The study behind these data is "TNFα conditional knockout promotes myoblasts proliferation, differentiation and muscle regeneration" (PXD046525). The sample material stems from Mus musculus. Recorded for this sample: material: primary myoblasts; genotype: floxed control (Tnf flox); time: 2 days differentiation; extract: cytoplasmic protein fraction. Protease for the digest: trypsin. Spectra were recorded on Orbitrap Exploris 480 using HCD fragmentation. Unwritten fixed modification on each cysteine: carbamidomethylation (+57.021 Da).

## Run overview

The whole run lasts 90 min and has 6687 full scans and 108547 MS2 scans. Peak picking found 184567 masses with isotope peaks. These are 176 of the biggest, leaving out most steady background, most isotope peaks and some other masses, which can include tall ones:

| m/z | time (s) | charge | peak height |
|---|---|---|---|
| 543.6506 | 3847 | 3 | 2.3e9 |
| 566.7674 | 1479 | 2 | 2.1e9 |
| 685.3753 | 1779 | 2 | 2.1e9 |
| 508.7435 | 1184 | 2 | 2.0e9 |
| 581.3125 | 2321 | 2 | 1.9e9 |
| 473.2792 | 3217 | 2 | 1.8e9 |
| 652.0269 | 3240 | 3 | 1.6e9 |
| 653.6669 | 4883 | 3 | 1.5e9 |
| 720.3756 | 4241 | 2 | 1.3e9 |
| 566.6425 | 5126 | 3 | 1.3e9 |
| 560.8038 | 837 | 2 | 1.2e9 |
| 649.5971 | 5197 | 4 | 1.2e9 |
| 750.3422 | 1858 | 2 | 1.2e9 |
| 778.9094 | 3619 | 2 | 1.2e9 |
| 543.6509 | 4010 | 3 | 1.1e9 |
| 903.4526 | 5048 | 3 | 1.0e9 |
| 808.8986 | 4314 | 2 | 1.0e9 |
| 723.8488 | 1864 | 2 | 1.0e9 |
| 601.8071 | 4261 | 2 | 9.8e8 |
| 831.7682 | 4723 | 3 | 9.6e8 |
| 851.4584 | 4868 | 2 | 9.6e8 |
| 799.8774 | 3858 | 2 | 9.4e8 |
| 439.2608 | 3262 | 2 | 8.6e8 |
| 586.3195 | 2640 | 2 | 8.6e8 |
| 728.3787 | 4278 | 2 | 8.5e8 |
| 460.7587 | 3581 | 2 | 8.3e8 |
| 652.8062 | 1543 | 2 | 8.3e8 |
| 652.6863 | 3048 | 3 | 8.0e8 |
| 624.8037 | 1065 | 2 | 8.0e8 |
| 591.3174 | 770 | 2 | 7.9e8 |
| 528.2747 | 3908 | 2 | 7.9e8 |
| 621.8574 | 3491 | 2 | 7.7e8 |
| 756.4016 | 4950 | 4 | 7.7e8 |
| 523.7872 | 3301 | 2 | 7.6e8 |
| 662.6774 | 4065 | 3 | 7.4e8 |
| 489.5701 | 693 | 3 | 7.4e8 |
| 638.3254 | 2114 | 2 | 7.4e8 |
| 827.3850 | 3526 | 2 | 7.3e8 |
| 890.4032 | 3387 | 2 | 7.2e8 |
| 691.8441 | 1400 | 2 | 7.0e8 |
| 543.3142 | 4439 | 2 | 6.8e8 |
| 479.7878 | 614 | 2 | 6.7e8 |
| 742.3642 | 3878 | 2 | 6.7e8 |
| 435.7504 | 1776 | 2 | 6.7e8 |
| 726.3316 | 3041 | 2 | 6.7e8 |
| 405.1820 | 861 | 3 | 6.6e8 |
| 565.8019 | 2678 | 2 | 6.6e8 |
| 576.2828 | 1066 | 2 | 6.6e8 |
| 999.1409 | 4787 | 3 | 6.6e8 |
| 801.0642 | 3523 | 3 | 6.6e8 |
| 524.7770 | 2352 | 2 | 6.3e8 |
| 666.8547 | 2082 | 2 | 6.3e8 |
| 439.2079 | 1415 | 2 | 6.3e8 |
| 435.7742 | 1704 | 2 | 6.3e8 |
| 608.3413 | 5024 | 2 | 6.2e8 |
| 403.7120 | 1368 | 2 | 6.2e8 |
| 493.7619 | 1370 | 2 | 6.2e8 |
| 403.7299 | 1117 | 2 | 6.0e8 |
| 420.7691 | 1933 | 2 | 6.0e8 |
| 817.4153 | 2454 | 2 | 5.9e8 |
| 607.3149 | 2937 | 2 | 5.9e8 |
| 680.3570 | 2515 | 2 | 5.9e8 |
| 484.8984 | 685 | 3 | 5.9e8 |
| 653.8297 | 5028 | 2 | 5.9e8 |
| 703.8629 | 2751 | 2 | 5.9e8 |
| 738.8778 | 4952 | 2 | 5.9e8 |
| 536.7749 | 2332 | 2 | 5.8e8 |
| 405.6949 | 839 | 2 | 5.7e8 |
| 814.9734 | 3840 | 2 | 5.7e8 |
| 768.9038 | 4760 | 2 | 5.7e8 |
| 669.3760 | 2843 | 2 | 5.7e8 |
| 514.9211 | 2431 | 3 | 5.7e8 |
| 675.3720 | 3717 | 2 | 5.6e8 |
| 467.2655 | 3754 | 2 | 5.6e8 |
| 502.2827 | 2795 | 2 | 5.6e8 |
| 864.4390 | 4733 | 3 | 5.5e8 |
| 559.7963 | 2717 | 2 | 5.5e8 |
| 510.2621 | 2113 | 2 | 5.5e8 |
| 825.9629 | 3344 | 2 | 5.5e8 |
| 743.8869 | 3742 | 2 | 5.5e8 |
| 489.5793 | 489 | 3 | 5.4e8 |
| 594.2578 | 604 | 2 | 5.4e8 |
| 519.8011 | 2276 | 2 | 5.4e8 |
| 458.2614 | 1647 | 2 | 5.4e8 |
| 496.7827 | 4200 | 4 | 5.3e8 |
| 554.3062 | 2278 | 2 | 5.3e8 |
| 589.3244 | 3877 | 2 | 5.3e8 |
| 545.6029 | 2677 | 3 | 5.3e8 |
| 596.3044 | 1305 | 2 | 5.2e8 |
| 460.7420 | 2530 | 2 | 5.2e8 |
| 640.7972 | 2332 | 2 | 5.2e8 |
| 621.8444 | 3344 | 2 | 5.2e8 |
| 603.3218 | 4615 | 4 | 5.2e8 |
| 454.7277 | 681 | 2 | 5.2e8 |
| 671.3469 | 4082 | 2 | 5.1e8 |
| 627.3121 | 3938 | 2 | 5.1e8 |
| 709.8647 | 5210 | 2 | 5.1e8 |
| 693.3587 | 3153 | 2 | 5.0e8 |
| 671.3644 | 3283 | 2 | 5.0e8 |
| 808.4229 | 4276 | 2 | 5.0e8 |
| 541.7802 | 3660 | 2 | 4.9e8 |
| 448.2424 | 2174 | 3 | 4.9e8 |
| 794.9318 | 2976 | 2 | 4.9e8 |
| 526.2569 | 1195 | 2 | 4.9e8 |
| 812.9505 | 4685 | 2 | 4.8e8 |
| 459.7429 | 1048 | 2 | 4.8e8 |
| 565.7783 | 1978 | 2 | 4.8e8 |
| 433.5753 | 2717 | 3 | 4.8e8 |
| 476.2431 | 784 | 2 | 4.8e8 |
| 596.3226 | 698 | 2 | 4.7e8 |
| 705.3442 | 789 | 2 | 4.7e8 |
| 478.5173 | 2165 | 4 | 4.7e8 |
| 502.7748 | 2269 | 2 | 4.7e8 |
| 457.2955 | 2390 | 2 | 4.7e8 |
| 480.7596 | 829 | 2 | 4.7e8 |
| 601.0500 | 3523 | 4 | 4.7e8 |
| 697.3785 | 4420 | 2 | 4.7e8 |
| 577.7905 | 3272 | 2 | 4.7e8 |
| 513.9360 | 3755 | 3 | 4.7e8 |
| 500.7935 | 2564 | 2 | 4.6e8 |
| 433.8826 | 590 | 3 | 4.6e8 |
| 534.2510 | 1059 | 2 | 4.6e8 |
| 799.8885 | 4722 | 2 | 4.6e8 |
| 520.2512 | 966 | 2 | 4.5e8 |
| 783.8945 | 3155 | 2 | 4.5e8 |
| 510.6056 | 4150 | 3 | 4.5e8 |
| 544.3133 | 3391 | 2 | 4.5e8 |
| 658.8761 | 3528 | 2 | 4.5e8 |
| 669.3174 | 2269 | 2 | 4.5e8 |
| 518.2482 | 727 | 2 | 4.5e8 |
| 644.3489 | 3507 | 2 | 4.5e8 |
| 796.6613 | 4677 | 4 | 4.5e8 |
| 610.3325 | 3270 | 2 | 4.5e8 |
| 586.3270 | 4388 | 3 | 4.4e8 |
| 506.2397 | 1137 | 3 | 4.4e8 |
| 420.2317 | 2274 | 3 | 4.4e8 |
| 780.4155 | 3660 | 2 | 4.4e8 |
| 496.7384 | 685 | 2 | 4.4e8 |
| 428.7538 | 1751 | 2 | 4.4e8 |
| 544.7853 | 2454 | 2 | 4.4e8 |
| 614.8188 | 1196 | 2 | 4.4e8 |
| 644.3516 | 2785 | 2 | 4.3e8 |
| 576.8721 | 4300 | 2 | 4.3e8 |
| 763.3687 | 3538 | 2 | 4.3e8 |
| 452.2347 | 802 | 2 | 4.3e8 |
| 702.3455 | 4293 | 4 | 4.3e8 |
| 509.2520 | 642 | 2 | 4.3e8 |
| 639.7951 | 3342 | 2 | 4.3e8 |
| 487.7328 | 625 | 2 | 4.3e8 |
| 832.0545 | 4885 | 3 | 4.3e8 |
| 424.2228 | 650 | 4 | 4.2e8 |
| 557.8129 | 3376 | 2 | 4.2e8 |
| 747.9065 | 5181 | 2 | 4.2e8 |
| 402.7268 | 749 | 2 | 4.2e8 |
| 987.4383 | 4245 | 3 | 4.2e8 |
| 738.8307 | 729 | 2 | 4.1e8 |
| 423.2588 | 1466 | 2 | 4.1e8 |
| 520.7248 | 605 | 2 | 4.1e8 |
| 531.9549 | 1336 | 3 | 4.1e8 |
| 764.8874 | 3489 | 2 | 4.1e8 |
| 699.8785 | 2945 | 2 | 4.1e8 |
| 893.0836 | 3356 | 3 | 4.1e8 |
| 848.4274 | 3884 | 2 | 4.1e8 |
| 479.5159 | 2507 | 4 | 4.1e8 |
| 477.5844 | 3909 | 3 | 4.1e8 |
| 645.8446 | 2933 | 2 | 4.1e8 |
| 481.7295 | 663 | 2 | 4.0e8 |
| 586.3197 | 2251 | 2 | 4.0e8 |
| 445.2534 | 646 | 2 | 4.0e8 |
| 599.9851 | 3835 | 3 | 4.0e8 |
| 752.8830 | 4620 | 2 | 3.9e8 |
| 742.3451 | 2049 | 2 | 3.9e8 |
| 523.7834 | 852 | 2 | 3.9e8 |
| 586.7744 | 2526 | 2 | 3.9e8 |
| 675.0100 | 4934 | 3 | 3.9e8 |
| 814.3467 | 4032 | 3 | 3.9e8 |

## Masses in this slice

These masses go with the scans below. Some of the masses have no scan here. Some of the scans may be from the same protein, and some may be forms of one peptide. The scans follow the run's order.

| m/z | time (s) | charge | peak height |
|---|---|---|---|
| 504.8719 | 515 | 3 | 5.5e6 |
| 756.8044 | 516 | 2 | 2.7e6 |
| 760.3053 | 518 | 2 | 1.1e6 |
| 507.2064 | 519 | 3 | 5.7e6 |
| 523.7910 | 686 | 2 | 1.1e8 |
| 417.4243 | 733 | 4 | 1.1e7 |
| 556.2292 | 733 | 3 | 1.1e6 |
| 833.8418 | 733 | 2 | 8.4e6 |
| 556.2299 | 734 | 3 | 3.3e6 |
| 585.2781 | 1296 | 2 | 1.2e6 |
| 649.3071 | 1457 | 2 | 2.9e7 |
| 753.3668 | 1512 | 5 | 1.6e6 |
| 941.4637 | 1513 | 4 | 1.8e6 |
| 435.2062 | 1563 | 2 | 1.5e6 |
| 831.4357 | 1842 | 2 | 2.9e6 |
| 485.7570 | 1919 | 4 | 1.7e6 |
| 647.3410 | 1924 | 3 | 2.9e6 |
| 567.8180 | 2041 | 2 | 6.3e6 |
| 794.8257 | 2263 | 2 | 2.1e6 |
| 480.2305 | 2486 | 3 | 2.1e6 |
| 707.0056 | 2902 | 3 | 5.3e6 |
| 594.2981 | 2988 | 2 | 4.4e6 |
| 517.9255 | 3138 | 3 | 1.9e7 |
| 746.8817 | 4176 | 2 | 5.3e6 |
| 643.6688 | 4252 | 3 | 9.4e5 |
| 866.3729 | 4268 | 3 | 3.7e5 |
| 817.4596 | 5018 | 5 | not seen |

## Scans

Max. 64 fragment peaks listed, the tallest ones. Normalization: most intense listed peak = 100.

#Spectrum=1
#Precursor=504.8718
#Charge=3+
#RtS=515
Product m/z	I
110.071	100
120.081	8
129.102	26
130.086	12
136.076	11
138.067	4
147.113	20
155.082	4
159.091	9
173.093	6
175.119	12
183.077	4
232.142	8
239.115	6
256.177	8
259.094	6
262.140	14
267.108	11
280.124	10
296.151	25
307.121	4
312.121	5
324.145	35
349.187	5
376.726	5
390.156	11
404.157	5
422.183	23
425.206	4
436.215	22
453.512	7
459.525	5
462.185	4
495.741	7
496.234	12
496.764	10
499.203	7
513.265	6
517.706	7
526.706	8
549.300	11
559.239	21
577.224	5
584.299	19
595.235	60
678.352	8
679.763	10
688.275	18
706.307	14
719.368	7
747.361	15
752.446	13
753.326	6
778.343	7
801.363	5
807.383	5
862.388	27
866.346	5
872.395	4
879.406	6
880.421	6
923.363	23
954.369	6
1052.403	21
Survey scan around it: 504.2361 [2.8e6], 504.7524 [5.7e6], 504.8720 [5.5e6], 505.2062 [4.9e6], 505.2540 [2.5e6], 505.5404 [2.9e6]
Interpreted peaks: 175.119 y_1 +R; 422.183 y_3 +CS; 559.239 y_4 +H; 280.124 y_4++; 706.307 y_5 +F; 866.346 y_6 +C; 923.363 y_7 +G; 462.185 y_7++; 1052.403 y_8 +E; 526.706 y_8++; 595.235 y_9++ +H; 688.275 y_10++ +W; 324.145 b_2 +HW; 404.157 b_6++; 954.369 b_7 +F; 517.706 y_8-H2O++; 679.763 y_10-NH3++; 296.151 a_2; 239.115 internal-HE-CO; 267.108 internal-HE; 110.071 imm. H; 120.081 imm. F; 159.091 imm. W
Suggested sequence: HWHEGCFHCSR, 99%
From: Four and a half LIM domains protein 2 (Fhl2, O70433)

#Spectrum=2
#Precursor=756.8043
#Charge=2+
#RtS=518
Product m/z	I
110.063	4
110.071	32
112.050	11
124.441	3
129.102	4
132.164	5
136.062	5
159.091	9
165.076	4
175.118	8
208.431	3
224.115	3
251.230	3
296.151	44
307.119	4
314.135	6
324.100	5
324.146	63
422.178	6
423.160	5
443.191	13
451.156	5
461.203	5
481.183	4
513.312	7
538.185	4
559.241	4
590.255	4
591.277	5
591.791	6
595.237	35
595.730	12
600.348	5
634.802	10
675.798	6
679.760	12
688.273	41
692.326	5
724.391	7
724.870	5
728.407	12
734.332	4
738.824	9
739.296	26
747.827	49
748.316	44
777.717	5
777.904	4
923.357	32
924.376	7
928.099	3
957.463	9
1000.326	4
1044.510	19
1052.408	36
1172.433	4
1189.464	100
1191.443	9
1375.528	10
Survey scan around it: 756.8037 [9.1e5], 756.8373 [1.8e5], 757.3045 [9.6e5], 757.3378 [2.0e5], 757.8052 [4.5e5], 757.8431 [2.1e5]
The same neutral mass as scan 1, at another charge and at about the same time. The peaks in common include scan 1's b_2, y_1, y_3, y_4, y_7, y_8, y_9++ and y_10++.
Interpreted peaks: 175.118 y_1 +R; 422.178 y_3 +CS; 559.241 y_4 +H; 923.357 y_7 +GCF; 1052.408 y_8 +E; 1189.464 y_9 +H; 595.237 y_9++; 1375.528 y_10 +W; 688.273 y_10++; 324.146 b_2 +HW; 461.203 b_3 +H; 590.255 b_4 +E; 1172.433 y_9-NH3; 679.760 y_10-NH3++; 443.191 b_3-H2O; 296.151 a_2; 110.071 imm. H; 159.091 imm. W
Suggested sequence: HWHEGCFHCSR, 99%
From: Four and a half LIM domains protein 2 (Fhl2, O70433)

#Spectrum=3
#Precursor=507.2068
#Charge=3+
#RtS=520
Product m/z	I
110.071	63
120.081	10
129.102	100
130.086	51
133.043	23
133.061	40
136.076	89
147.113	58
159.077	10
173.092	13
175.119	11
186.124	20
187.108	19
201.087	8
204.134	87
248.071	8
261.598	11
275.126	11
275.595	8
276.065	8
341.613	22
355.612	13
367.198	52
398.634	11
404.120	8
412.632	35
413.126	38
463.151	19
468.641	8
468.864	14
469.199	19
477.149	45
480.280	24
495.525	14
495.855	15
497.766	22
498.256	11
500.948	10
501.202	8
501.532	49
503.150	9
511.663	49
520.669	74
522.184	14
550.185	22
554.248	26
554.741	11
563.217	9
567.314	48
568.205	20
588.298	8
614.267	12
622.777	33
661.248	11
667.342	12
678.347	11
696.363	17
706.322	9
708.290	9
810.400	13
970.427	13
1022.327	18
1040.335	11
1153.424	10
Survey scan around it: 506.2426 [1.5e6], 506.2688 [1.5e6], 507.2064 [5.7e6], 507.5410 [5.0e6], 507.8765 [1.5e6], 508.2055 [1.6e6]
Interpreted peaks: 147.113 y_1 +K; 204.134 y_2 +G; 367.198 y_3 +Y; 480.280 y_4 +L; 567.314 y_5 +S; 696.363 y_6 +E; 810.400 y_7 +N; 970.427 y_8 +C; 554.248 y_9++ +H; 622.777 y_10++ +H; 468.864 y_11+++ +C; 276.065 b_2 +DC; 413.126 b_3 +H; 550.185 b_4 +H; 275.595 b_4++; 355.612 b_5++ +C; 412.632 b_6++ +N; 477.149 b_7++ +E; 1040.335 b_8 +S; 520.669 b_8++; 1153.424 b_9 +L; 129.102 y_1-H2O; 130.086 y_1-NH3; 186.124 y_2-H2O; 187.108 y_2-NH3; 678.347 y_6-H2O; 614.267 y_10-NH3++; 404.120 b_6-NH3++; 468.641 b_7-NH3++; 1022.327 b_8-H2O; 511.663 b_8-H2O++; 568.205 b_9-H2O++; 248.071 a_2; 522.184 a_4; 501.202 precursor-H2O+++; 501.532 precursor-NH3+++; 275.126 internal-HH; 110.071 imm. H; 133.043 imm. C(cam); 136.076 imm. Y; 469.199 y_11+++ isotope
Suggested sequence: DCHHCNESLYGK, 99%
From: Four and a half LIM domains protein 2 (Fhl2, O70433)

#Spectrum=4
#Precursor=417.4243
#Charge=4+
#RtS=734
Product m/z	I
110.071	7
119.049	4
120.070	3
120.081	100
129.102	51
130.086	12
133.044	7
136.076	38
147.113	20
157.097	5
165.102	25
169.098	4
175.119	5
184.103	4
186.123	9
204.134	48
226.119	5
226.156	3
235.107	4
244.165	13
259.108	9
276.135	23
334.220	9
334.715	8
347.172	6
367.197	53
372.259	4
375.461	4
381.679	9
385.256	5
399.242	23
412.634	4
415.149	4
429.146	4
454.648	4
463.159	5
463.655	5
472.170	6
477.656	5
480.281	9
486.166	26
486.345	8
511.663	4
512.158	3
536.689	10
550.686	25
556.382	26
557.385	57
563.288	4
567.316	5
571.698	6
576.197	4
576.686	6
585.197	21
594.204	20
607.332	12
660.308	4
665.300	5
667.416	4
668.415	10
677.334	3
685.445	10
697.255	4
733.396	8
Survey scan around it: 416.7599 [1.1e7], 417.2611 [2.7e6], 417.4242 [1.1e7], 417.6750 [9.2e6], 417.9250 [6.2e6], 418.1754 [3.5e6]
Against scan 3, this peptide measures about 147.07 Da heavier. The peaks in common include that scan's y_1, y_2, y_3, y_4 and y_5. Shifted by that mass, divided by the ion's charge: that scan's b_4 to 697.255 (b_5 here), b_5++ to 429.146 (b_6++ here), b_6++ to 486.166 (b_7++ here), b_7++ to 550.686 (b_8++ here), b_8++ to 594.204 (b_9++ here).
Interpreted peaks: 147.113 y_1 +K; 204.134 y_2 +G; 367.197 y_3 +Y; 184.103 y_3++; 480.281 y_4 +L; 567.316 y_5 +S; 697.255 b_5; 429.146 b_6++ +C; 486.166 b_7++ +N; 550.686 b_8++ +E; 594.204 b_9++ +S; 129.102 y_1-H2O; 130.086 y_1-NH3; 186.123 y_2-H2O; 477.656 b_7-NH3++; 585.197 b_9-H2O++; 235.107 a_2; 110.071 imm. H; 120.081 imm. F; 133.044 imm. C(cam); 136.076 imm. Y
Suggested sequence: FDCHHCNESLYGK, 99%
From: Four and a half LIM domains protein 2 (Fhl2, O70433)

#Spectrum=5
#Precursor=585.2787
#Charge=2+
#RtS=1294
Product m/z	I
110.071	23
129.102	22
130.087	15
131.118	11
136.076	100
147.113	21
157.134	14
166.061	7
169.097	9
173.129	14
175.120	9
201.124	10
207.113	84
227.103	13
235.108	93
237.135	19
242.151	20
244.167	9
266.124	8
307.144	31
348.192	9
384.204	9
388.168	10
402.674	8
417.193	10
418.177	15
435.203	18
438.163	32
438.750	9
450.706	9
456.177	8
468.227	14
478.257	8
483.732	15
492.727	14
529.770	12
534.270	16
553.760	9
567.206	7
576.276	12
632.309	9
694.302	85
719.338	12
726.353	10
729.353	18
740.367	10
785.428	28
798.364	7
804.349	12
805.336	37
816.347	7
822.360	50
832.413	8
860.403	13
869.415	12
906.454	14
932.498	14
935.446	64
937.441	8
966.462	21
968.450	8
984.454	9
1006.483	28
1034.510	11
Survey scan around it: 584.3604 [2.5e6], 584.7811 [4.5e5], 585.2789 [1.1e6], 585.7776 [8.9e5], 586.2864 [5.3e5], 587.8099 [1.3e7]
Interpreted peaks: 147.113 y_1 +K; 307.144 y_2 +C; 435.203 y_3 +Q; 534.270 y_4 +V; 694.302 y_5 +C; 822.360 y_6 +Q; 935.446 y_7 +L; 468.227 y_7++; 1006.483 y_8 +A; 235.108 b_2 +YA; 348.192 b_3 +L; 129.102 y_1-H2O; 130.087 y_1-NH3; 417.193 y_3-H2O; 418.177 y_3-NH3; 805.336 y_6-NH3; 207.113 a_2; 576.276 precursor-H2O++; 242.151 internal-LQ; 388.168 internal-QCV; 136.076 imm. Y
Suggested sequence: YALQCVQCK, 99%
From: Four and a half LIM domains protein 2 (Fhl2, O70433)

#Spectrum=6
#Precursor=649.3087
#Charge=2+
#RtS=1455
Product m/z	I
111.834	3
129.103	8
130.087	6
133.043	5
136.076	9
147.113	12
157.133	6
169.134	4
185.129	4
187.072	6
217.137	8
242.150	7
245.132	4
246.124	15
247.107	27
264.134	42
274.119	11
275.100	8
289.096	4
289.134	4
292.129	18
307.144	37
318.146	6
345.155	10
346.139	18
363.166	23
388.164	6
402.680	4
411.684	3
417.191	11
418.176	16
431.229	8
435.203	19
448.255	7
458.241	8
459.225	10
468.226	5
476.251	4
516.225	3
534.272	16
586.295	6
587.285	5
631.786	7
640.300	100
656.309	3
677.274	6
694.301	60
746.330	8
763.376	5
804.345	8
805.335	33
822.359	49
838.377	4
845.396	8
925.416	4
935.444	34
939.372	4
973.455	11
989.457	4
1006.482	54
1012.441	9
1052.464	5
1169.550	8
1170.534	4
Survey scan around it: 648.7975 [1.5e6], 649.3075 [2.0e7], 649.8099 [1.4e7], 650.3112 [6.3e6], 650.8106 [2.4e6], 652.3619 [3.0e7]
Against scan 5, the neutral mass is about 128.06 Da heavier. Shared peaks include scan 5's y_2, y_3, y_4, y_5, y_6, y_7, y_7++ and y_8. Shifted by that mass: that scan's b_2 to 363.166 (b_3 here), b_3 to 476.251 (b_4 here).
Interpreted peaks: 147.113 y_1 +K; 307.144 y_2 +C; 435.203 y_3 +Q; 534.272 y_4 +V; 694.301 y_5 +C; 822.359 y_6 +Q; 411.684 y_6++; 935.444 y_7 +L; 468.226 y_7++; 1006.482 y_8 +A; 1169.550 y_9 +Y; 292.129 b_2 +QY; 363.166 b_3 +A; 476.251 b_4 +L; 129.103 y_1-H2O; 130.087 y_1-NH3; 289.134 y_2-H2O; 417.191 y_3-H2O; 418.176 y_3-NH3; 677.274 y_5-NH3; 805.335 y_6-NH3; 989.457 y_8-NH3; 274.119 b_2-H2O; 275.100 b_2-NH3; 345.155 b_3-H2O; 346.139 b_3-NH3; 458.241 b_4-H2O; 459.225 b_4-NH3; 586.295 b_5-H2O; 587.285 b_5-NH3; 746.330 b_6-H2O; 845.396 b_7-H2O; 973.455 b_8-H2O; 264.134 a_2; 448.255 a_4; 640.300 precursor-H2O++; 157.133 internal-AL-CO; 185.129 internal-AL; 242.150 internal-LQ; 289.096 internal-QC; 388.164 internal-QCV; 516.225 internal-QCVQ; 133.043 imm. C(cam); 136.076 imm. Y
Suggested sequence: QYALQCVQCK, 99%
From: Four and a half LIM domains protein 2 (Fhl2, O70433)

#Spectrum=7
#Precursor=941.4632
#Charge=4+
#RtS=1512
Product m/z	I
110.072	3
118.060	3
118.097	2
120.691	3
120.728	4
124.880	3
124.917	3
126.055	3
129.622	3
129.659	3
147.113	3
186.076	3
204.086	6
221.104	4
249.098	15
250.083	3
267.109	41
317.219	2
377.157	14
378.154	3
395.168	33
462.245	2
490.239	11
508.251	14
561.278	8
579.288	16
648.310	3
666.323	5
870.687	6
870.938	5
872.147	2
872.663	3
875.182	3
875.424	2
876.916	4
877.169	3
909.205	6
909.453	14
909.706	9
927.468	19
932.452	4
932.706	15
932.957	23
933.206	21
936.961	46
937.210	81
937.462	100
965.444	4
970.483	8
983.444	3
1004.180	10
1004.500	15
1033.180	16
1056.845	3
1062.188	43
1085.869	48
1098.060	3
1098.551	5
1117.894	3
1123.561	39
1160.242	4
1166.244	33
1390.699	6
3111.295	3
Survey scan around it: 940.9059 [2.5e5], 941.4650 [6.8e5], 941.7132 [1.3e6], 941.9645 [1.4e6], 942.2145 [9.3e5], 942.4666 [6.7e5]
Interpreted peaks: 147.113 y_1 +K; 317.219 y_3 +GL; 1098.060 y_21++; 1390.699 y_27++; 927.468 y_27+++; 970.483 y_28+++ +E; 1033.180 y_30+++ +ST; 1062.188 y_31+++ +S; 1085.869 y_32+++ +A; 1123.561 y_33+++ +L; 1166.244 y_34+++ +Q; 909.205 y_35++++ +H; 267.109 b_2 +EH; 395.168 b_3 +Q; 508.251 b_4 +L; 579.288 b_5 +A; 666.323 b_6 +S; 983.444 b_9 +STE; 249.098 b_2-H2O; 377.157 b_3-H2O; 490.239 b_4-H2O; 561.278 b_5-H2O; 648.310 b_6-H2O; 936.961 precursor-H2O++++; 937.210 precursor-NH3++++; 110.072 imm. H; 909.453 y_35++++ isotope; 909.706 y_35++++ 2nd isotope; 937.462 precursor-NH3++++ isotope
Suggested sequence: EHQLASSTEPASSSRPPSQPPVPRPEHCEGAAAGLK, 90%
From: Protein ZNRD2 (Znrd2, P56873)

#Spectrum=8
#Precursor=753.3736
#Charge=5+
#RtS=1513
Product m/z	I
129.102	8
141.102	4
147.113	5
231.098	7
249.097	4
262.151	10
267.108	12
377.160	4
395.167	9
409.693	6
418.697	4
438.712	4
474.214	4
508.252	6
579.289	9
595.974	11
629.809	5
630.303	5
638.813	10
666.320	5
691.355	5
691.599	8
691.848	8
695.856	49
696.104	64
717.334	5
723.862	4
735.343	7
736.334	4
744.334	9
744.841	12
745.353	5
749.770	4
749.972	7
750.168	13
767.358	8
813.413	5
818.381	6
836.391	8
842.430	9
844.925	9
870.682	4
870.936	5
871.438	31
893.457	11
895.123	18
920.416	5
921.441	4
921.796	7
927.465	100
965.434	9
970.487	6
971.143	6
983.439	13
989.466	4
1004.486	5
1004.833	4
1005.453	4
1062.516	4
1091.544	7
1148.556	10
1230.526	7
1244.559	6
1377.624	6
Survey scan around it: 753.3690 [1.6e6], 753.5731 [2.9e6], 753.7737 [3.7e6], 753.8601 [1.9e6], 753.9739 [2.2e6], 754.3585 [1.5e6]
The same neutral mass as scan 7, at another charge and at about the same time. The peaks in common include that scan's b_3, b_4, b_5, b_6, b_9, y_1, y_27+++ and y_28+++.
Interpreted peaks: 147.113 y_1 +K; 438.712 y_9++; 844.925 y_16++; 893.457 y_17++ +P; 595.974 y_17+++; 813.413 y_23+++; 842.430 y_24+++ +S; 871.438 y_25+++ +S; 895.123 y_26+++ +A; 927.465 y_27+++ +P; 970.487 y_28+++ +E; 267.108 b_2 +EH; 395.167 b_3 +Q; 508.252 b_4 +L; 579.289 b_5 +A; 666.320 b_6 +S; 983.439 b_9 +STE; 989.466 b_19++; 129.102 y_1-H2O; 249.097 b_2-H2O; 377.160 b_3-H2O; 735.343 b_7-H2O; 736.334 b_7-NH3; 836.391 b_8-H2O; 418.697 b_8-H2O++; 965.434 b_9-H2O; 749.770 precursor-H2O^5; 749.972 precursor-NH3^5; 231.098 internal-TE; 750.168 precursor-NH3^5 isotope
Suggested sequence: EHQLASSTEPASSSRPPSQPPVPRPEHCEGAAAGLK, 90%
From: Protein ZNRD2 (Znrd2, P56873)

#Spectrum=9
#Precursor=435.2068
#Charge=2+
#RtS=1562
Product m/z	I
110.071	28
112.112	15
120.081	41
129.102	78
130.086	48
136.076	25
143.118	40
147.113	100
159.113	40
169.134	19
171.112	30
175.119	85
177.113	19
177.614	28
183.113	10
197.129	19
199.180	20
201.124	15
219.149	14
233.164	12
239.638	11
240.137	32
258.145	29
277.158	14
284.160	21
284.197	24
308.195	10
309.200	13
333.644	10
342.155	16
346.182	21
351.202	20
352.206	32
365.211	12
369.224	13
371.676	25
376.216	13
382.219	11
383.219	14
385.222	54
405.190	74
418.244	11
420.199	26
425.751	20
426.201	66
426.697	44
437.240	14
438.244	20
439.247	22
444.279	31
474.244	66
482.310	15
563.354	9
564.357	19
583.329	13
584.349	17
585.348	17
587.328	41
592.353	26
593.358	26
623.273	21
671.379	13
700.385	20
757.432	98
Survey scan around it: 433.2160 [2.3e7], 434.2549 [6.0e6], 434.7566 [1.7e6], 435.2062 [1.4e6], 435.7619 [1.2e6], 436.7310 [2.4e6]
Interpreted peaks: no assignments
Suggested sequence: none found
Some peaks fit a peptide that may have been co-isolated: IGLIQGNR, charge 2, m/z 435.76; its peaks: 171.112 b_2; 175.119 y_1; 284.197 b_3; 346.182 y_3; 474.244 y_4; 587.328 y_5; 757.432 y_7

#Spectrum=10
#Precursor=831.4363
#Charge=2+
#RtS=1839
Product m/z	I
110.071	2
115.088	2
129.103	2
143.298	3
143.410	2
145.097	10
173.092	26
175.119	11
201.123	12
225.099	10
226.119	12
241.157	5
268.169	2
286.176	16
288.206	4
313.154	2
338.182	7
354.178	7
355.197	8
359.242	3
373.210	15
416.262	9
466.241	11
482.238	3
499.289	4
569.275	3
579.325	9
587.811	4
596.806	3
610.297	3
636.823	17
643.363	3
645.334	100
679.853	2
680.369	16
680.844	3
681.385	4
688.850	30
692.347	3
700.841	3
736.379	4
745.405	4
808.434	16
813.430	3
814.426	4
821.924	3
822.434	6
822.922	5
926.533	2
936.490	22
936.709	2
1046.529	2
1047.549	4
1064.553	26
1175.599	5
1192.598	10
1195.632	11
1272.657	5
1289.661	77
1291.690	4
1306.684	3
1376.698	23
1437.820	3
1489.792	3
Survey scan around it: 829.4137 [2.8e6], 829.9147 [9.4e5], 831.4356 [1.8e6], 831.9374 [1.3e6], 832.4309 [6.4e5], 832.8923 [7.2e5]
Interpreted peaks: 175.119 y_1 +R; 288.206 y_2 +I; 359.242 y_3 +A; 416.262 y_4 +G; 579.325 y_5 +Y; 680.369 y_6 +T; 808.434 y_7 +Q; 936.490 y_8 +Q; 1064.553 y_9 +Q; 1192.598 y_10 +Q; 596.806 y_10++; 1289.661 y_11 +P; 645.334 y_11++; 1376.698 y_12 +S; 688.850 y_12++; 1489.792 y_13 +L; 173.092 b_2 +TA; 286.176 b_3 +L; 373.210 b_4 +S; 1046.529 y_9-H2O; 587.811 y_10-H2O++; 636.823 y_11-NH3++; 679.853 y_12-H2O++; 736.379 y_13-H2O++; 268.169 b_3-H2O; 355.197 b_4-H2O; 145.097 a_2; 822.434 precursor-H2O++; 822.922 precursor-NH3++; 201.123 internal-LS; 226.119 internal-PQ; 313.154 internal-SPQ; 354.178 internal-PQQ; 482.238 internal-PQQQ; 610.297 internal-PQQQQ
Suggested sequence: TALSPQQQQTYGAIR, 99%
From: Mechanosensitive cation channel TMEM63A (Tmem63a, Q91YT8)

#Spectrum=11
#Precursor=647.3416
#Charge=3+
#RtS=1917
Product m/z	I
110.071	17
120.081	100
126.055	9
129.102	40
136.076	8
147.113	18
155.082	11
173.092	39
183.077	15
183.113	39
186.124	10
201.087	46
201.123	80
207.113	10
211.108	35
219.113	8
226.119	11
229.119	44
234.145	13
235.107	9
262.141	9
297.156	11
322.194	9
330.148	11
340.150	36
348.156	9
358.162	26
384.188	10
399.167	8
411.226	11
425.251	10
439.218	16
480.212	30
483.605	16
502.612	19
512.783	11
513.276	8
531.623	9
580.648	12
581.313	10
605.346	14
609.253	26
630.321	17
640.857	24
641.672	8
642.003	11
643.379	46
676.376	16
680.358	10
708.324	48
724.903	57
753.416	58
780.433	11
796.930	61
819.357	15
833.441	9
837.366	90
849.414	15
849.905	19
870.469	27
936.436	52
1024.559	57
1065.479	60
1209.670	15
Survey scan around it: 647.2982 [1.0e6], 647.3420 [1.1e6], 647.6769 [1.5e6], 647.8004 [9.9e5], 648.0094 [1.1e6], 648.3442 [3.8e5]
Interpreted peaks: 147.113 y_1 +K; 234.145 y_2 +S; 643.379 y_6; 322.194 y_6++; 780.433 y_7 +H; 1024.559 y_9 +PF; 512.783 y_9++; 1209.670 y_11 +GK; 605.346 y_11++; 640.857 y_12++ +A; 676.376 y_13++ +A; 724.903 y_14++ +P; 753.416 y_15++ +G; 796.930 y_16++ +S; 531.623 y_16+++; 870.469 y_17++ +F; 580.648 y_17+++; 201.087 b_2 +EA; 348.156 b_3 +F; 129.102 y_1-H2O; 201.123 y_4-NH3++; 183.077 b_2-H2O; 330.148 b_3-H2O; 173.092 a_2; 641.672 precursor-NH3+++; 155.082 internal-GP; 186.124 internal-GK; 207.113 internal-FS-CO; 219.113 internal-AF; 226.119 internal-PQ; 235.107 internal-FS; 297.156 internal-PQA; 425.251 internal-PAAGK; 110.071 imm. H; 120.081 imm. F; 642.003 precursor-NH3+++ isotope
Suggested sequence: EAFSGPAAGKPFHPQALSK, 99%
From: AP2 associated kinase 1 (Aak1, A0A571BEI2)
Likely co-fragmented peptide: EVEVEVESMDK, charge 2, m/z 647.30; its peaks: 229.119 b_2; 262.141 y_2; 358.162 b_3; 480.212 y_4; 609.253 y_5; 708.324 y_6; 837.366 y_7; 936.436 y_8; 1065.479 y_9

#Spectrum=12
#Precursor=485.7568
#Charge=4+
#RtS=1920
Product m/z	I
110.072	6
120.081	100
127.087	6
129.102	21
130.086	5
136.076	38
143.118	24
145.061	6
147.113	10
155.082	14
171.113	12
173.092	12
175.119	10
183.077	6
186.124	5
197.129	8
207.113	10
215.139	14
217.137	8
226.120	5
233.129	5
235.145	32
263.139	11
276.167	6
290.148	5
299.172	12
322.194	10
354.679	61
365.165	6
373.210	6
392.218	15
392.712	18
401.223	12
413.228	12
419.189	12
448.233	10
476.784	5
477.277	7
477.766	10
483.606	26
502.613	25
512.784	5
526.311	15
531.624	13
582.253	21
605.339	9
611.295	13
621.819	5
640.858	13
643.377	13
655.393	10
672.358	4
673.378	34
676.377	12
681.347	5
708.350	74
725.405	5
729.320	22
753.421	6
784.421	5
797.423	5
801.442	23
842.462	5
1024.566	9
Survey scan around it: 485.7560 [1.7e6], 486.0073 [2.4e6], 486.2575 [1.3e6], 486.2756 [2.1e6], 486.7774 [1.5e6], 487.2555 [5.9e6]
Same neutral mass as scan 11, in a different charge state and at about the same time. The peaks in common include that scan's y_6++, y_9, y_9++, y_11++, y_12++, y_13++, y_15++ and y_16+++.
Interpreted peaks: 147.113 y_1 +K; 643.377 y_6; 322.194 y_6++; 1024.566 y_9 +PFH; 512.784 y_9++; 605.339 y_11++ +GK; 640.858 y_12++ +A; 676.377 y_13++ +A; 483.606 y_14+++ +P; 753.421 y_15++ +G; 502.613 y_15+++; 531.624 y_16+++ +S; 129.102 y_1-H2O; 130.086 y_1-NH3; 183.077 b_2-H2O; 173.092 a_2; 226.120 internal-GPA; 110.072 imm. H; 120.081 imm. F
Suggested sequence: EAFSGPAAGKPFHPQALSK, 99%
From: AP2 associated kinase 1 (Aak1, A0A571BEI2)
Likely co-fragmented peptide: GLQFLHTR, charge 2, m/z 486.28; its peaks: 171.113 b_2; 175.119 y_1; 276.167 y_2; 299.172 b_3; 413.228 y_3; 526.311 y_4; 673.378 y_5; 801.442 y_6

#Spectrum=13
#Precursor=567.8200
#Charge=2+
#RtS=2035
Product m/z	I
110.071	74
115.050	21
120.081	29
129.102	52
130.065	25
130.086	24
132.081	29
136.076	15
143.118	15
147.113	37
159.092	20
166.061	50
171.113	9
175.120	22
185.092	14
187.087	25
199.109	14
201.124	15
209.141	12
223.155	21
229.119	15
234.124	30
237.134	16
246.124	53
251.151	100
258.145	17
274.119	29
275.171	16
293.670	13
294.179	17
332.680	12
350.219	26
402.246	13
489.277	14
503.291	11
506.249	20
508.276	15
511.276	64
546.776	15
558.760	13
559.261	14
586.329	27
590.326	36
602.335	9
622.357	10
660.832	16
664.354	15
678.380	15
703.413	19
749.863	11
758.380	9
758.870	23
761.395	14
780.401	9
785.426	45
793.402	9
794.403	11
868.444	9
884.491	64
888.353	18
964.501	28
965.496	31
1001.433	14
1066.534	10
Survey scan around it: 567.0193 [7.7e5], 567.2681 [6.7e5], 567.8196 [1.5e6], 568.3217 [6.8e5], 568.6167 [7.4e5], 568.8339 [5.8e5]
Interpreted peaks: 147.113 y_1 +K; 275.171 y_2 +Q; 622.357 y_5 +TFV; 785.426 y_6 +Y; 884.491 y_7 +V; 511.276 y_8++ +H; 251.151 b_2 +IH; 350.219 b_3 +V; 761.395 b_6 +YTF; 129.102 y_1-H2O; 130.086 y_1-NH3; 258.145 y_2-NH3; 223.155 a_2; 110.071 imm. H; 120.081 imm. F; 136.076 imm. Y
Suggested sequence: IHVYTFVQK, 99%
From: Ectonucleoside triphosphate diphosphohydrolase 5 (Entpd5, Q9WUZ9)
Likely co-fragmented peptide: GFHSGEDSALITTAAAR, charge 3, m/z 568.62; its peaks: 175.120 y_1; 489.277 y_5; 590.326 y_6; 703.413 y_7; 888.353 b_9; 1001.433 b_10

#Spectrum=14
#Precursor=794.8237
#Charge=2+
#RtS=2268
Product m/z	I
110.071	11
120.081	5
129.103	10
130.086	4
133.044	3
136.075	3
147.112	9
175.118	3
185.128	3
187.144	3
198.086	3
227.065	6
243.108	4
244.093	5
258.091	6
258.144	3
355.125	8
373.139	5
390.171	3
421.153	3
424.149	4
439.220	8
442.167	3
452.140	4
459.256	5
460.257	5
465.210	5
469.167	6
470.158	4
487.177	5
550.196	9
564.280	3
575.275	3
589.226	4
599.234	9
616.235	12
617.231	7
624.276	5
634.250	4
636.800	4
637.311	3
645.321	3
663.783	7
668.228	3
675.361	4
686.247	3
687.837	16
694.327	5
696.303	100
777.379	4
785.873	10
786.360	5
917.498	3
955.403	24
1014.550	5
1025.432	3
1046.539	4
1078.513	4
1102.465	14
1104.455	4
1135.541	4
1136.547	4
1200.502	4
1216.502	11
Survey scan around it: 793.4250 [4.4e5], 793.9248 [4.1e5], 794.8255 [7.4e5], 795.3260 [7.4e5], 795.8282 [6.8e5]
Interpreted peaks: 147.112 y_1 +K; 439.220 y_3 +YE; 696.303 y_5 +PC; 955.403 y_7 +CV; 1102.465 y_8 +F; 1216.502 y_9 +N; 373.139 b_3 +EN(deam)Q; 487.177 b_4 +N; 634.250 b_5 +F; 129.103 y_1-H2O; 130.086 y_1-NH3; 258.144 y_2-H2O; 663.783 y_10-H2O++; 227.065 b_2-H2O; 355.125 b_3-H2O; 469.167 b_4-H2O; 470.158 b_4-NH3; 616.235 b_5-H2O; 617.231 b_5-NH3; 243.108 internal-QN; 244.093 internal-N(deam)Q; 258.091 internal-PC; 421.153 internal-PCY; 550.196 internal-PCYE; 120.081 imm. F; 133.044 imm. C(cam); 136.075 imm. Y
Suggested sequence: EN(deam)QNFCVPCYEK, 80%; alternatively ENQ(deam)NFCVPCYEK, 15%
The fragments leave the site open.
From: Four and a half LIM domains protein 2 (Fhl2, O70433)

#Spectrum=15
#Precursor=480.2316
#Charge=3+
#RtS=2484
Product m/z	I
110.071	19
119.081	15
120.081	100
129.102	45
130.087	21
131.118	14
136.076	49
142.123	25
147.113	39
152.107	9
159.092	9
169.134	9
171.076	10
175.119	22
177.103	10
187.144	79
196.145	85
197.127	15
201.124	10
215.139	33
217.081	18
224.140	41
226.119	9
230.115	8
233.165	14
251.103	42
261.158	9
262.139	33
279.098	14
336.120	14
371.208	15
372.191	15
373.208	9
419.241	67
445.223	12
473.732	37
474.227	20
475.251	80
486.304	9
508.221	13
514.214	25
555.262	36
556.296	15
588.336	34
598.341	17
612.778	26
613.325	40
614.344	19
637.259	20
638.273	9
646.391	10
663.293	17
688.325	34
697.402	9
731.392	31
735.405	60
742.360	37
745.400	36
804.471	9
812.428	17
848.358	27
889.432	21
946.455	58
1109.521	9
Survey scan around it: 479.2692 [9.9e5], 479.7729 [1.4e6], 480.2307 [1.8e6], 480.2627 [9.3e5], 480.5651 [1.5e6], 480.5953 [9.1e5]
Interpreted peaks: 175.119 y_1 +R; 419.241 y_3 +PF; 556.296 y_4 +H; 613.325 y_5 +G; 742.360 y_6 +E; 889.432 y_7 +F; 445.223 y_7++; 946.455 y_8 +G; 473.732 y_8++; 1109.521 y_9 +Y; 555.262 y_9++; 612.778 y_10++ +D; 663.293 y_11++ +T; 215.139 b_2 +LT; 197.127 b_2-H2O; 187.144 a_2; 474.227 precursor-H2O+++; 217.081 internal-TD; 251.103 internal-DY-CO; 279.098 internal-DY; 336.120 internal-DYG; 110.071 imm. H; 120.081 imm. F; 136.076 imm. Y
Suggested sequence: LTDYGFEGHPFR, 99%
From: NADH dehydrogenase [ubiquinone] iron-sulfur protein 3, mitochondrial (Ndufs3, Q9DCT2)

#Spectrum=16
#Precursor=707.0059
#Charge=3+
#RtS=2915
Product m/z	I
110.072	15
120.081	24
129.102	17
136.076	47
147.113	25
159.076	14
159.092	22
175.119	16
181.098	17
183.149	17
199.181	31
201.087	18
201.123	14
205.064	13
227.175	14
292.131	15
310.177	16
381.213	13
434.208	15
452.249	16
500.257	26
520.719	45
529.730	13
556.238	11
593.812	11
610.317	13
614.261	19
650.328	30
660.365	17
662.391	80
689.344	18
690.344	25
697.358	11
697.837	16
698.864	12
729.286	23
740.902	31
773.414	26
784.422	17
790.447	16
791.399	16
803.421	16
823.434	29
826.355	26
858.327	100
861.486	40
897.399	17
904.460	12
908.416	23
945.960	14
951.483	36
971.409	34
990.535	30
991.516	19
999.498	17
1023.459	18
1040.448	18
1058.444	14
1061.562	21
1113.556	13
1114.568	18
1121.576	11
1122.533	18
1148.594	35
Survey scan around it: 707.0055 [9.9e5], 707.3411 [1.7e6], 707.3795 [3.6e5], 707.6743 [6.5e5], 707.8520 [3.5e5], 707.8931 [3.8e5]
Interpreted peaks: 147.113 y_1 +K; 310.177 y_2 +Y; 381.213 y_3 +A; 452.249 y_4 +A; 662.391 y_6 +PI; 790.447 y_7 +Q; 861.486 y_8 +A; 990.535 y_9 +E; 1061.562 y_10 +A; 1148.594 y_11 +S; 614.261 b_5; 729.286 b_6 +D; 858.327 b_7 +E; 971.409 b_8 +L; 1058.444 b_9 +S; 529.730 b_9++; 129.102 y_1-H2O; 773.414 y_7-NH3; 1040.448 b_9-H2O; 520.719 b_9-H2O++; 556.238 b_10-H2O++; 159.076 internal-SA; 201.087 internal-AE; 201.123 internal-LS; 110.072 imm. H; 136.076 imm. Y
Suggested sequence: HYSPEDELSAEAQPIAAYK, 99%
From: AP2 associated kinase 1 (Aak1, A0A571BEI2)

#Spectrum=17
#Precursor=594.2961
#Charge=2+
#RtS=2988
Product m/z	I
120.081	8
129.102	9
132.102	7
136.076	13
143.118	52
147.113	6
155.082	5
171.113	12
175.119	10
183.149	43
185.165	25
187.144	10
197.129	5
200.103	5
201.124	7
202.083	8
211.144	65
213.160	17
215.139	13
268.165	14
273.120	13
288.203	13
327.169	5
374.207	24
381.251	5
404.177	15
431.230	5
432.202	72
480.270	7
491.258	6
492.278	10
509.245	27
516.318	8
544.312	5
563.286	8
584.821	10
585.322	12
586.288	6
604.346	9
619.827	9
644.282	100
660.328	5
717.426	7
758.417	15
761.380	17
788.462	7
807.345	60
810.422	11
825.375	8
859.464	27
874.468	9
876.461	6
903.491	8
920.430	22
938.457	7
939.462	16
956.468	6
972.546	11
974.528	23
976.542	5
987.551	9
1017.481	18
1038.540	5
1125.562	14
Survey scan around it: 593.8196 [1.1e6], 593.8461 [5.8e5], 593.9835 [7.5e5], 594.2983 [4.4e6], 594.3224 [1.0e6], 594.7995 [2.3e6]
Interpreted peaks: 175.119 y_1 +R; 432.202 y_3 +PC; 644.282 y_5 +PD; 807.345 y_6 +Y; 404.177 y_6++; 920.430 y_7 +L; 1017.481 y_8 +P; 509.245 y_8++; 171.113 b_2 +GL; 268.165 b_3 +P; 381.251 b_4 +L; 544.312 b_5 +Y; 143.118 a_2; 516.318 a_5; 183.149 internal-LP-CO; 211.144 internal-LP; 374.207 internal-PLY; 586.288 internal-PLYPD; 136.076 imm. Y
Suggested sequence: GLPLYPDPCR, 99%
From: AP2 associated kinase 1 (Aak1, A0A571BEI2)

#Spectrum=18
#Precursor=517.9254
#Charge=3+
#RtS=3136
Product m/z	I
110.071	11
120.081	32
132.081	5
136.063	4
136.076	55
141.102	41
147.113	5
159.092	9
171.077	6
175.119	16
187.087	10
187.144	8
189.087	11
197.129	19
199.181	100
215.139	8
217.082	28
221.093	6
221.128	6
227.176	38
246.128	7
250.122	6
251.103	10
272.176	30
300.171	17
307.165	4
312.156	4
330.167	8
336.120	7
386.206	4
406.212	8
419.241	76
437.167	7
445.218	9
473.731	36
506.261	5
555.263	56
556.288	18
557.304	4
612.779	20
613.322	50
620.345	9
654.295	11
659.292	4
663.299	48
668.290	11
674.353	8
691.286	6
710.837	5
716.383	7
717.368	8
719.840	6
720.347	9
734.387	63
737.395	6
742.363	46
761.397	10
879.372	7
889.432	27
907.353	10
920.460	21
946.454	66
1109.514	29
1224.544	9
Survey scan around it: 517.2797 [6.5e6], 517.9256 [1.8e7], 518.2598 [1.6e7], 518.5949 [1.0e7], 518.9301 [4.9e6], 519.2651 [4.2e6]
Compared with scan 15, this peptide measures about 113.08 Da heavier. The peaks in common include that scan's y_7, y_7++, y_8, y_8++, y_9, y_9++, y_10++ and y_11++.
Interpreted peaks: 175.119 y_1 +R; 419.241 y_3 +PF; 613.322 y_5 +GH; 307.165 y_5++; 742.363 y_6 +E; 889.432 y_7 +F; 445.218 y_7++; 946.454 y_8 +G; 473.731 y_8++; 1109.514 y_9 +Y; 555.263 y_9++; 1224.544 y_10 +D; 612.779 y_10++; 663.299 y_11++ +T; 719.840 y_12++ +L; 227.176 b_2 +IL; 654.295 y_11-H2O++; 710.837 y_12-H2O++; 199.181 a_2; 187.144 internal-LT-CO; 189.087 internal-TD-CO; 197.129 internal-LT-H2O; 215.139 internal-LT; 217.082 internal-TD; 221.093 internal-YG; 312.156 internal-LTD-H2O; 330.167 internal-LTD; 336.120 internal-DYG; 437.167 internal-TDYG; 110.071 imm. H; 120.081 imm. F; 136.076 imm. Y; 720.347 y_12++ isotope
Suggested sequence: ILTDYGFEGHPFR, 99%
From: NADH dehydrogenase [ubiquinone] iron-sulfur protein 3, mitochondrial (Ndufs3, Q9DCT2)

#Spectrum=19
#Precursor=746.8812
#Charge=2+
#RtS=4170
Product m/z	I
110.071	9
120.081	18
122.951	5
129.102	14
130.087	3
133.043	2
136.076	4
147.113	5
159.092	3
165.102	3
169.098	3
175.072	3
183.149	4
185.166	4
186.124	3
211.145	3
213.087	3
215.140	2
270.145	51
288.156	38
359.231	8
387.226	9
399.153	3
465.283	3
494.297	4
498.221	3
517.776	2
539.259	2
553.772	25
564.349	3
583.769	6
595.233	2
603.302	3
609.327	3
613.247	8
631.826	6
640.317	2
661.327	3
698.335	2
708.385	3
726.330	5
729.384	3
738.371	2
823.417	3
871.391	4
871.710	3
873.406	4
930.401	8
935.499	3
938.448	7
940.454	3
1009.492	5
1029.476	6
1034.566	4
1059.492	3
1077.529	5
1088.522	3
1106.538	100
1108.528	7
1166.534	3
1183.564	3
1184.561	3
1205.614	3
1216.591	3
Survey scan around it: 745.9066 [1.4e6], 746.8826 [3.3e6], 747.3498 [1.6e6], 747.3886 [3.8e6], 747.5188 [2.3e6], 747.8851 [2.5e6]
Interpreted peaks: 147.113 y_1 +K; 494.297 y_4 +IFS; 609.327 y_5 +D; 708.385 y_6 +V; 823.417 y_7 +D; 938.448 y_8 +D; 1009.492 y_9 +A; 1106.538 y_10 +P; 553.772 y_10++; 1205.614 y_11 +V; 603.302 y_11++; 175.072 b_2 +SS; 288.156 b_3 +L; 387.226 b_4 +V; 129.102 y_1-H2O; 130.087 y_1-NH3; 1088.522 y_10-H2O; 270.145 b_3-H2O; 359.231 a_4; 738.371 precursor-NH3++; 169.098 internal-PA; 399.153 internal-PADD; 498.221 internal-PADDV; 613.247 internal-PADDVD; 120.081 imm. F
Suggested sequence: SSLVPADDVDIFSK, 99%
From: AP2 associated kinase 1 (Aak1, A0A571BEI2)
Likely co-fragmented peptide: LTLHVGDGFEFMK, charge 2, m/z 747.38; its peaks: 215.140 b_2; 465.283 b_4; 564.349 b_5; 930.401 y_8; 1029.476 y_9; 1166.534 y_10

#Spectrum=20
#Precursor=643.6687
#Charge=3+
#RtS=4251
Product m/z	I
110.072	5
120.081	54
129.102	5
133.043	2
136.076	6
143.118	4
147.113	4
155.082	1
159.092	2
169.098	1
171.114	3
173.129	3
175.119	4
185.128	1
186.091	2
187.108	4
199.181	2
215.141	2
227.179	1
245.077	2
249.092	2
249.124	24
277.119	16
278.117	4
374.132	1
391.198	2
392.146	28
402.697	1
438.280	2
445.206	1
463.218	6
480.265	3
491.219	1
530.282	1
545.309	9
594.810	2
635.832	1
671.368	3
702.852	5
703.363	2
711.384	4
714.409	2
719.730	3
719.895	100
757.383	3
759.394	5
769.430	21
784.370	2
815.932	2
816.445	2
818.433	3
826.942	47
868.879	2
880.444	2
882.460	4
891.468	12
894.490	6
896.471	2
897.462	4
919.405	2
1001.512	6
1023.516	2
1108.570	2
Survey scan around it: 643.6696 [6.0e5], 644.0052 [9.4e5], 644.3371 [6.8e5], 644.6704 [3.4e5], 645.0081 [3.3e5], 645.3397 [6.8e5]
Interpreted peaks: 175.119 y_1 +R; 545.309 y_4 +LQE; 757.383 y_6 +PD; 1001.512 y_8 +PF; 671.368 y_11++ +ALR; 719.895 y_12++ +P; 769.430 y_13++ +V; 826.942 y_14++ +D; 891.468 y_15++ +E; 277.119 b_2 +FE; 392.146 b_3 +D; 491.219 b_4 +V; 711.384 y_12-NH3++; 818.433 y_14-NH3++; 882.460 y_15-H2O++; 374.132 b_3-H2O; 249.124 a_2; 463.218 a_4; 169.098 internal-PA; 185.128 internal-AL; 245.077 internal-ED; 438.280 internal-PALR; 120.081 imm. F
Suggested sequence: FEDVPALRPFPDLQER, 99%
From: AFG2-interacting ribosome maturation factor (Airim, Q499E6)

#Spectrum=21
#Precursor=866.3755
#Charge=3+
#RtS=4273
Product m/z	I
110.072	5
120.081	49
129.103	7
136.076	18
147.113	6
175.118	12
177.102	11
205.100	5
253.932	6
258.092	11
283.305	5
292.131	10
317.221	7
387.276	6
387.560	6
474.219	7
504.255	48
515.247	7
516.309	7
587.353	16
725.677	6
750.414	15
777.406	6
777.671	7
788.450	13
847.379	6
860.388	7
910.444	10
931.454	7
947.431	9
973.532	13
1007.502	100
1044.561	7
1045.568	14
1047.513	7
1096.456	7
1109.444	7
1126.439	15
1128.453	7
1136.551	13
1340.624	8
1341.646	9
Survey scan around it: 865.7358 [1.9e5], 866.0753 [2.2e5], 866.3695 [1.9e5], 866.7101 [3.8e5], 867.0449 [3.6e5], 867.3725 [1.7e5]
Interpreted peaks: 175.118 y_1 +R; 387.276 y_3 +VL; 516.309 y_4 +E; 587.353 y_5 +A; 750.414 y_6 +Y; 910.444 y_7 +C; 1007.502 y_8 +P; 504.255 y_8++; 1136.551 y_9 +E; 1340.624 y_11 +GF; 292.131 b_2 +YQ; 1126.439 b_10; 258.092 internal-PC; 120.081 imm. F; 136.076 imm. Y
Suggested sequence: YQYGGNQEGEMGFEPCYAEVLR, 99%
From: Ectonucleoside triphosphate diphosphohydrolase 5 (Entpd5, Q9WUZ9)

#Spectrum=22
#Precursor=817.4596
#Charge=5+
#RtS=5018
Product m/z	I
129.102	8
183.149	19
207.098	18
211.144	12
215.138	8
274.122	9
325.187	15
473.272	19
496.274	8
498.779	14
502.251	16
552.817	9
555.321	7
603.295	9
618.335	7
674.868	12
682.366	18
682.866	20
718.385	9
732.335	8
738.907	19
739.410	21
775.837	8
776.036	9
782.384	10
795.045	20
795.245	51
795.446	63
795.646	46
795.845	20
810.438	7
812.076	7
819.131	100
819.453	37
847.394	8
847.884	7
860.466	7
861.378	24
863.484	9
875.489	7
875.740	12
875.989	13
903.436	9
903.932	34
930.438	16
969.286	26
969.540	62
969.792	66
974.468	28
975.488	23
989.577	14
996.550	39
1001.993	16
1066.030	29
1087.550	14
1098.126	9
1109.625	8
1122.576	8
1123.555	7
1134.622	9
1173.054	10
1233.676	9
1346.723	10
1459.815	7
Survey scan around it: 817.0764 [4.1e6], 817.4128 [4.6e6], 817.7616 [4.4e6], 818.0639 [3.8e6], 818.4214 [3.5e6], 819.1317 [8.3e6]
Interpreted peaks: no assignments
Suggested sequence: unknown

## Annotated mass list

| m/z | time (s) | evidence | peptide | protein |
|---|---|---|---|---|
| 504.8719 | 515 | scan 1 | HWHEGCFHCSR | Fhl2 |
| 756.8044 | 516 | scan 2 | HWHEGCFHCSR | Fhl2 |
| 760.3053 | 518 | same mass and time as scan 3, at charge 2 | DCHHCNESLYGK | Fhl2 |
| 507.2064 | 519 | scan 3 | DCHHCNESLYGK | Fhl2 |
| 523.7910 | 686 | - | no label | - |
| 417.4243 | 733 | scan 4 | FDCHHCNESLYGK | Fhl2 |
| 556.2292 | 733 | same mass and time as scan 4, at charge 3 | FDCHHCNESLYGK | Fhl2 |
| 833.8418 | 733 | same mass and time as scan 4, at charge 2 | FDCHHCNESLYGK | Fhl2 |
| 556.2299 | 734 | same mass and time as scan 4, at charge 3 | FDCHHCNESLYGK | Fhl2 |
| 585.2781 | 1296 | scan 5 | YALQCVQCK | Fhl2 |
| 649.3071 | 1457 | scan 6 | QYALQCVQCK | Fhl2 |
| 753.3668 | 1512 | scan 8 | EHQLASSTEPASSSRPPSQPPVPRPEHCEGAAAGLK | Znrd2 |
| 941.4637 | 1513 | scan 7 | EHQLASSTEPASSSRPPSQPPVPRPEHCEGAAAGLK | Znrd2 |
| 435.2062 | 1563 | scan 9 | no label | - |
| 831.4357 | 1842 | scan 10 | TALSPQQQQTYGAIR | Tmem63a |
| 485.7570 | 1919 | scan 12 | EAFSGPAAGKPFHPQALSK | Aak1 |
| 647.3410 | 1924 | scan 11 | EAFSGPAAGKPFHPQALSK | Aak1 |
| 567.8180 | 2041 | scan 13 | IHVYTFVQK | Entpd5 |
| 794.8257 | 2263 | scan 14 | EN(deam)QNFCVPCYEK (site uncertain) | Fhl2 |
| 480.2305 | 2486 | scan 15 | LTDYGFEGHPFR | Ndufs3 |
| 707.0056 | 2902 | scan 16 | HYSPEDELSAEAQPIAAYK | Aak1 |
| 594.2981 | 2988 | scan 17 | GLPLYPDPCR | Aak1 |
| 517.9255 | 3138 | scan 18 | ILTDYGFEGHPFR | Ndufs3 |
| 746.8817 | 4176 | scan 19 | SSLVPADDVDIFSK | Aak1 |
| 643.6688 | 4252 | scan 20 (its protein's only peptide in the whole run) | FEDVPALRPFPDLQER | Airim (rests on one peptide) |
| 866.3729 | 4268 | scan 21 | YQYGGNQEGEMGFEPCYAEVLR | Entpd5 |
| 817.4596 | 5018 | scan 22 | no label | - |

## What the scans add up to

- Scans 1, 2, 3, 4, 5, 6 and 14: 6 peptides of Four and a half LIM domains protein 2 (Fhl2, O70433). These scans cover residues 5-17, 60-70 and 145-166 of its 279 residues.
- Scans 11, 12, 16, 17 and 19: 4 peptides of AP2 associated kinase 1 (Aak1, A0A571BEI2). These scans cover residues 161-170, 287-300, 424-442 and 446-464 of its 510 residues.
- Scans 13 and 21: 2 peptides of Ectonucleoside triphosphate diphosphohydrolase 5 (Entpd5, Q9WUZ9). These scans cover residues 61-69 and 287-308 of its 427 residues.
- Scans 15 and 18: 2 peptides of NADH dehydrogenase [ubiquinone] iron-sulfur protein 3, mitochondrial (Ndufs3, Q9DCT2). These scans cover residues 186-198 of its 263 residues.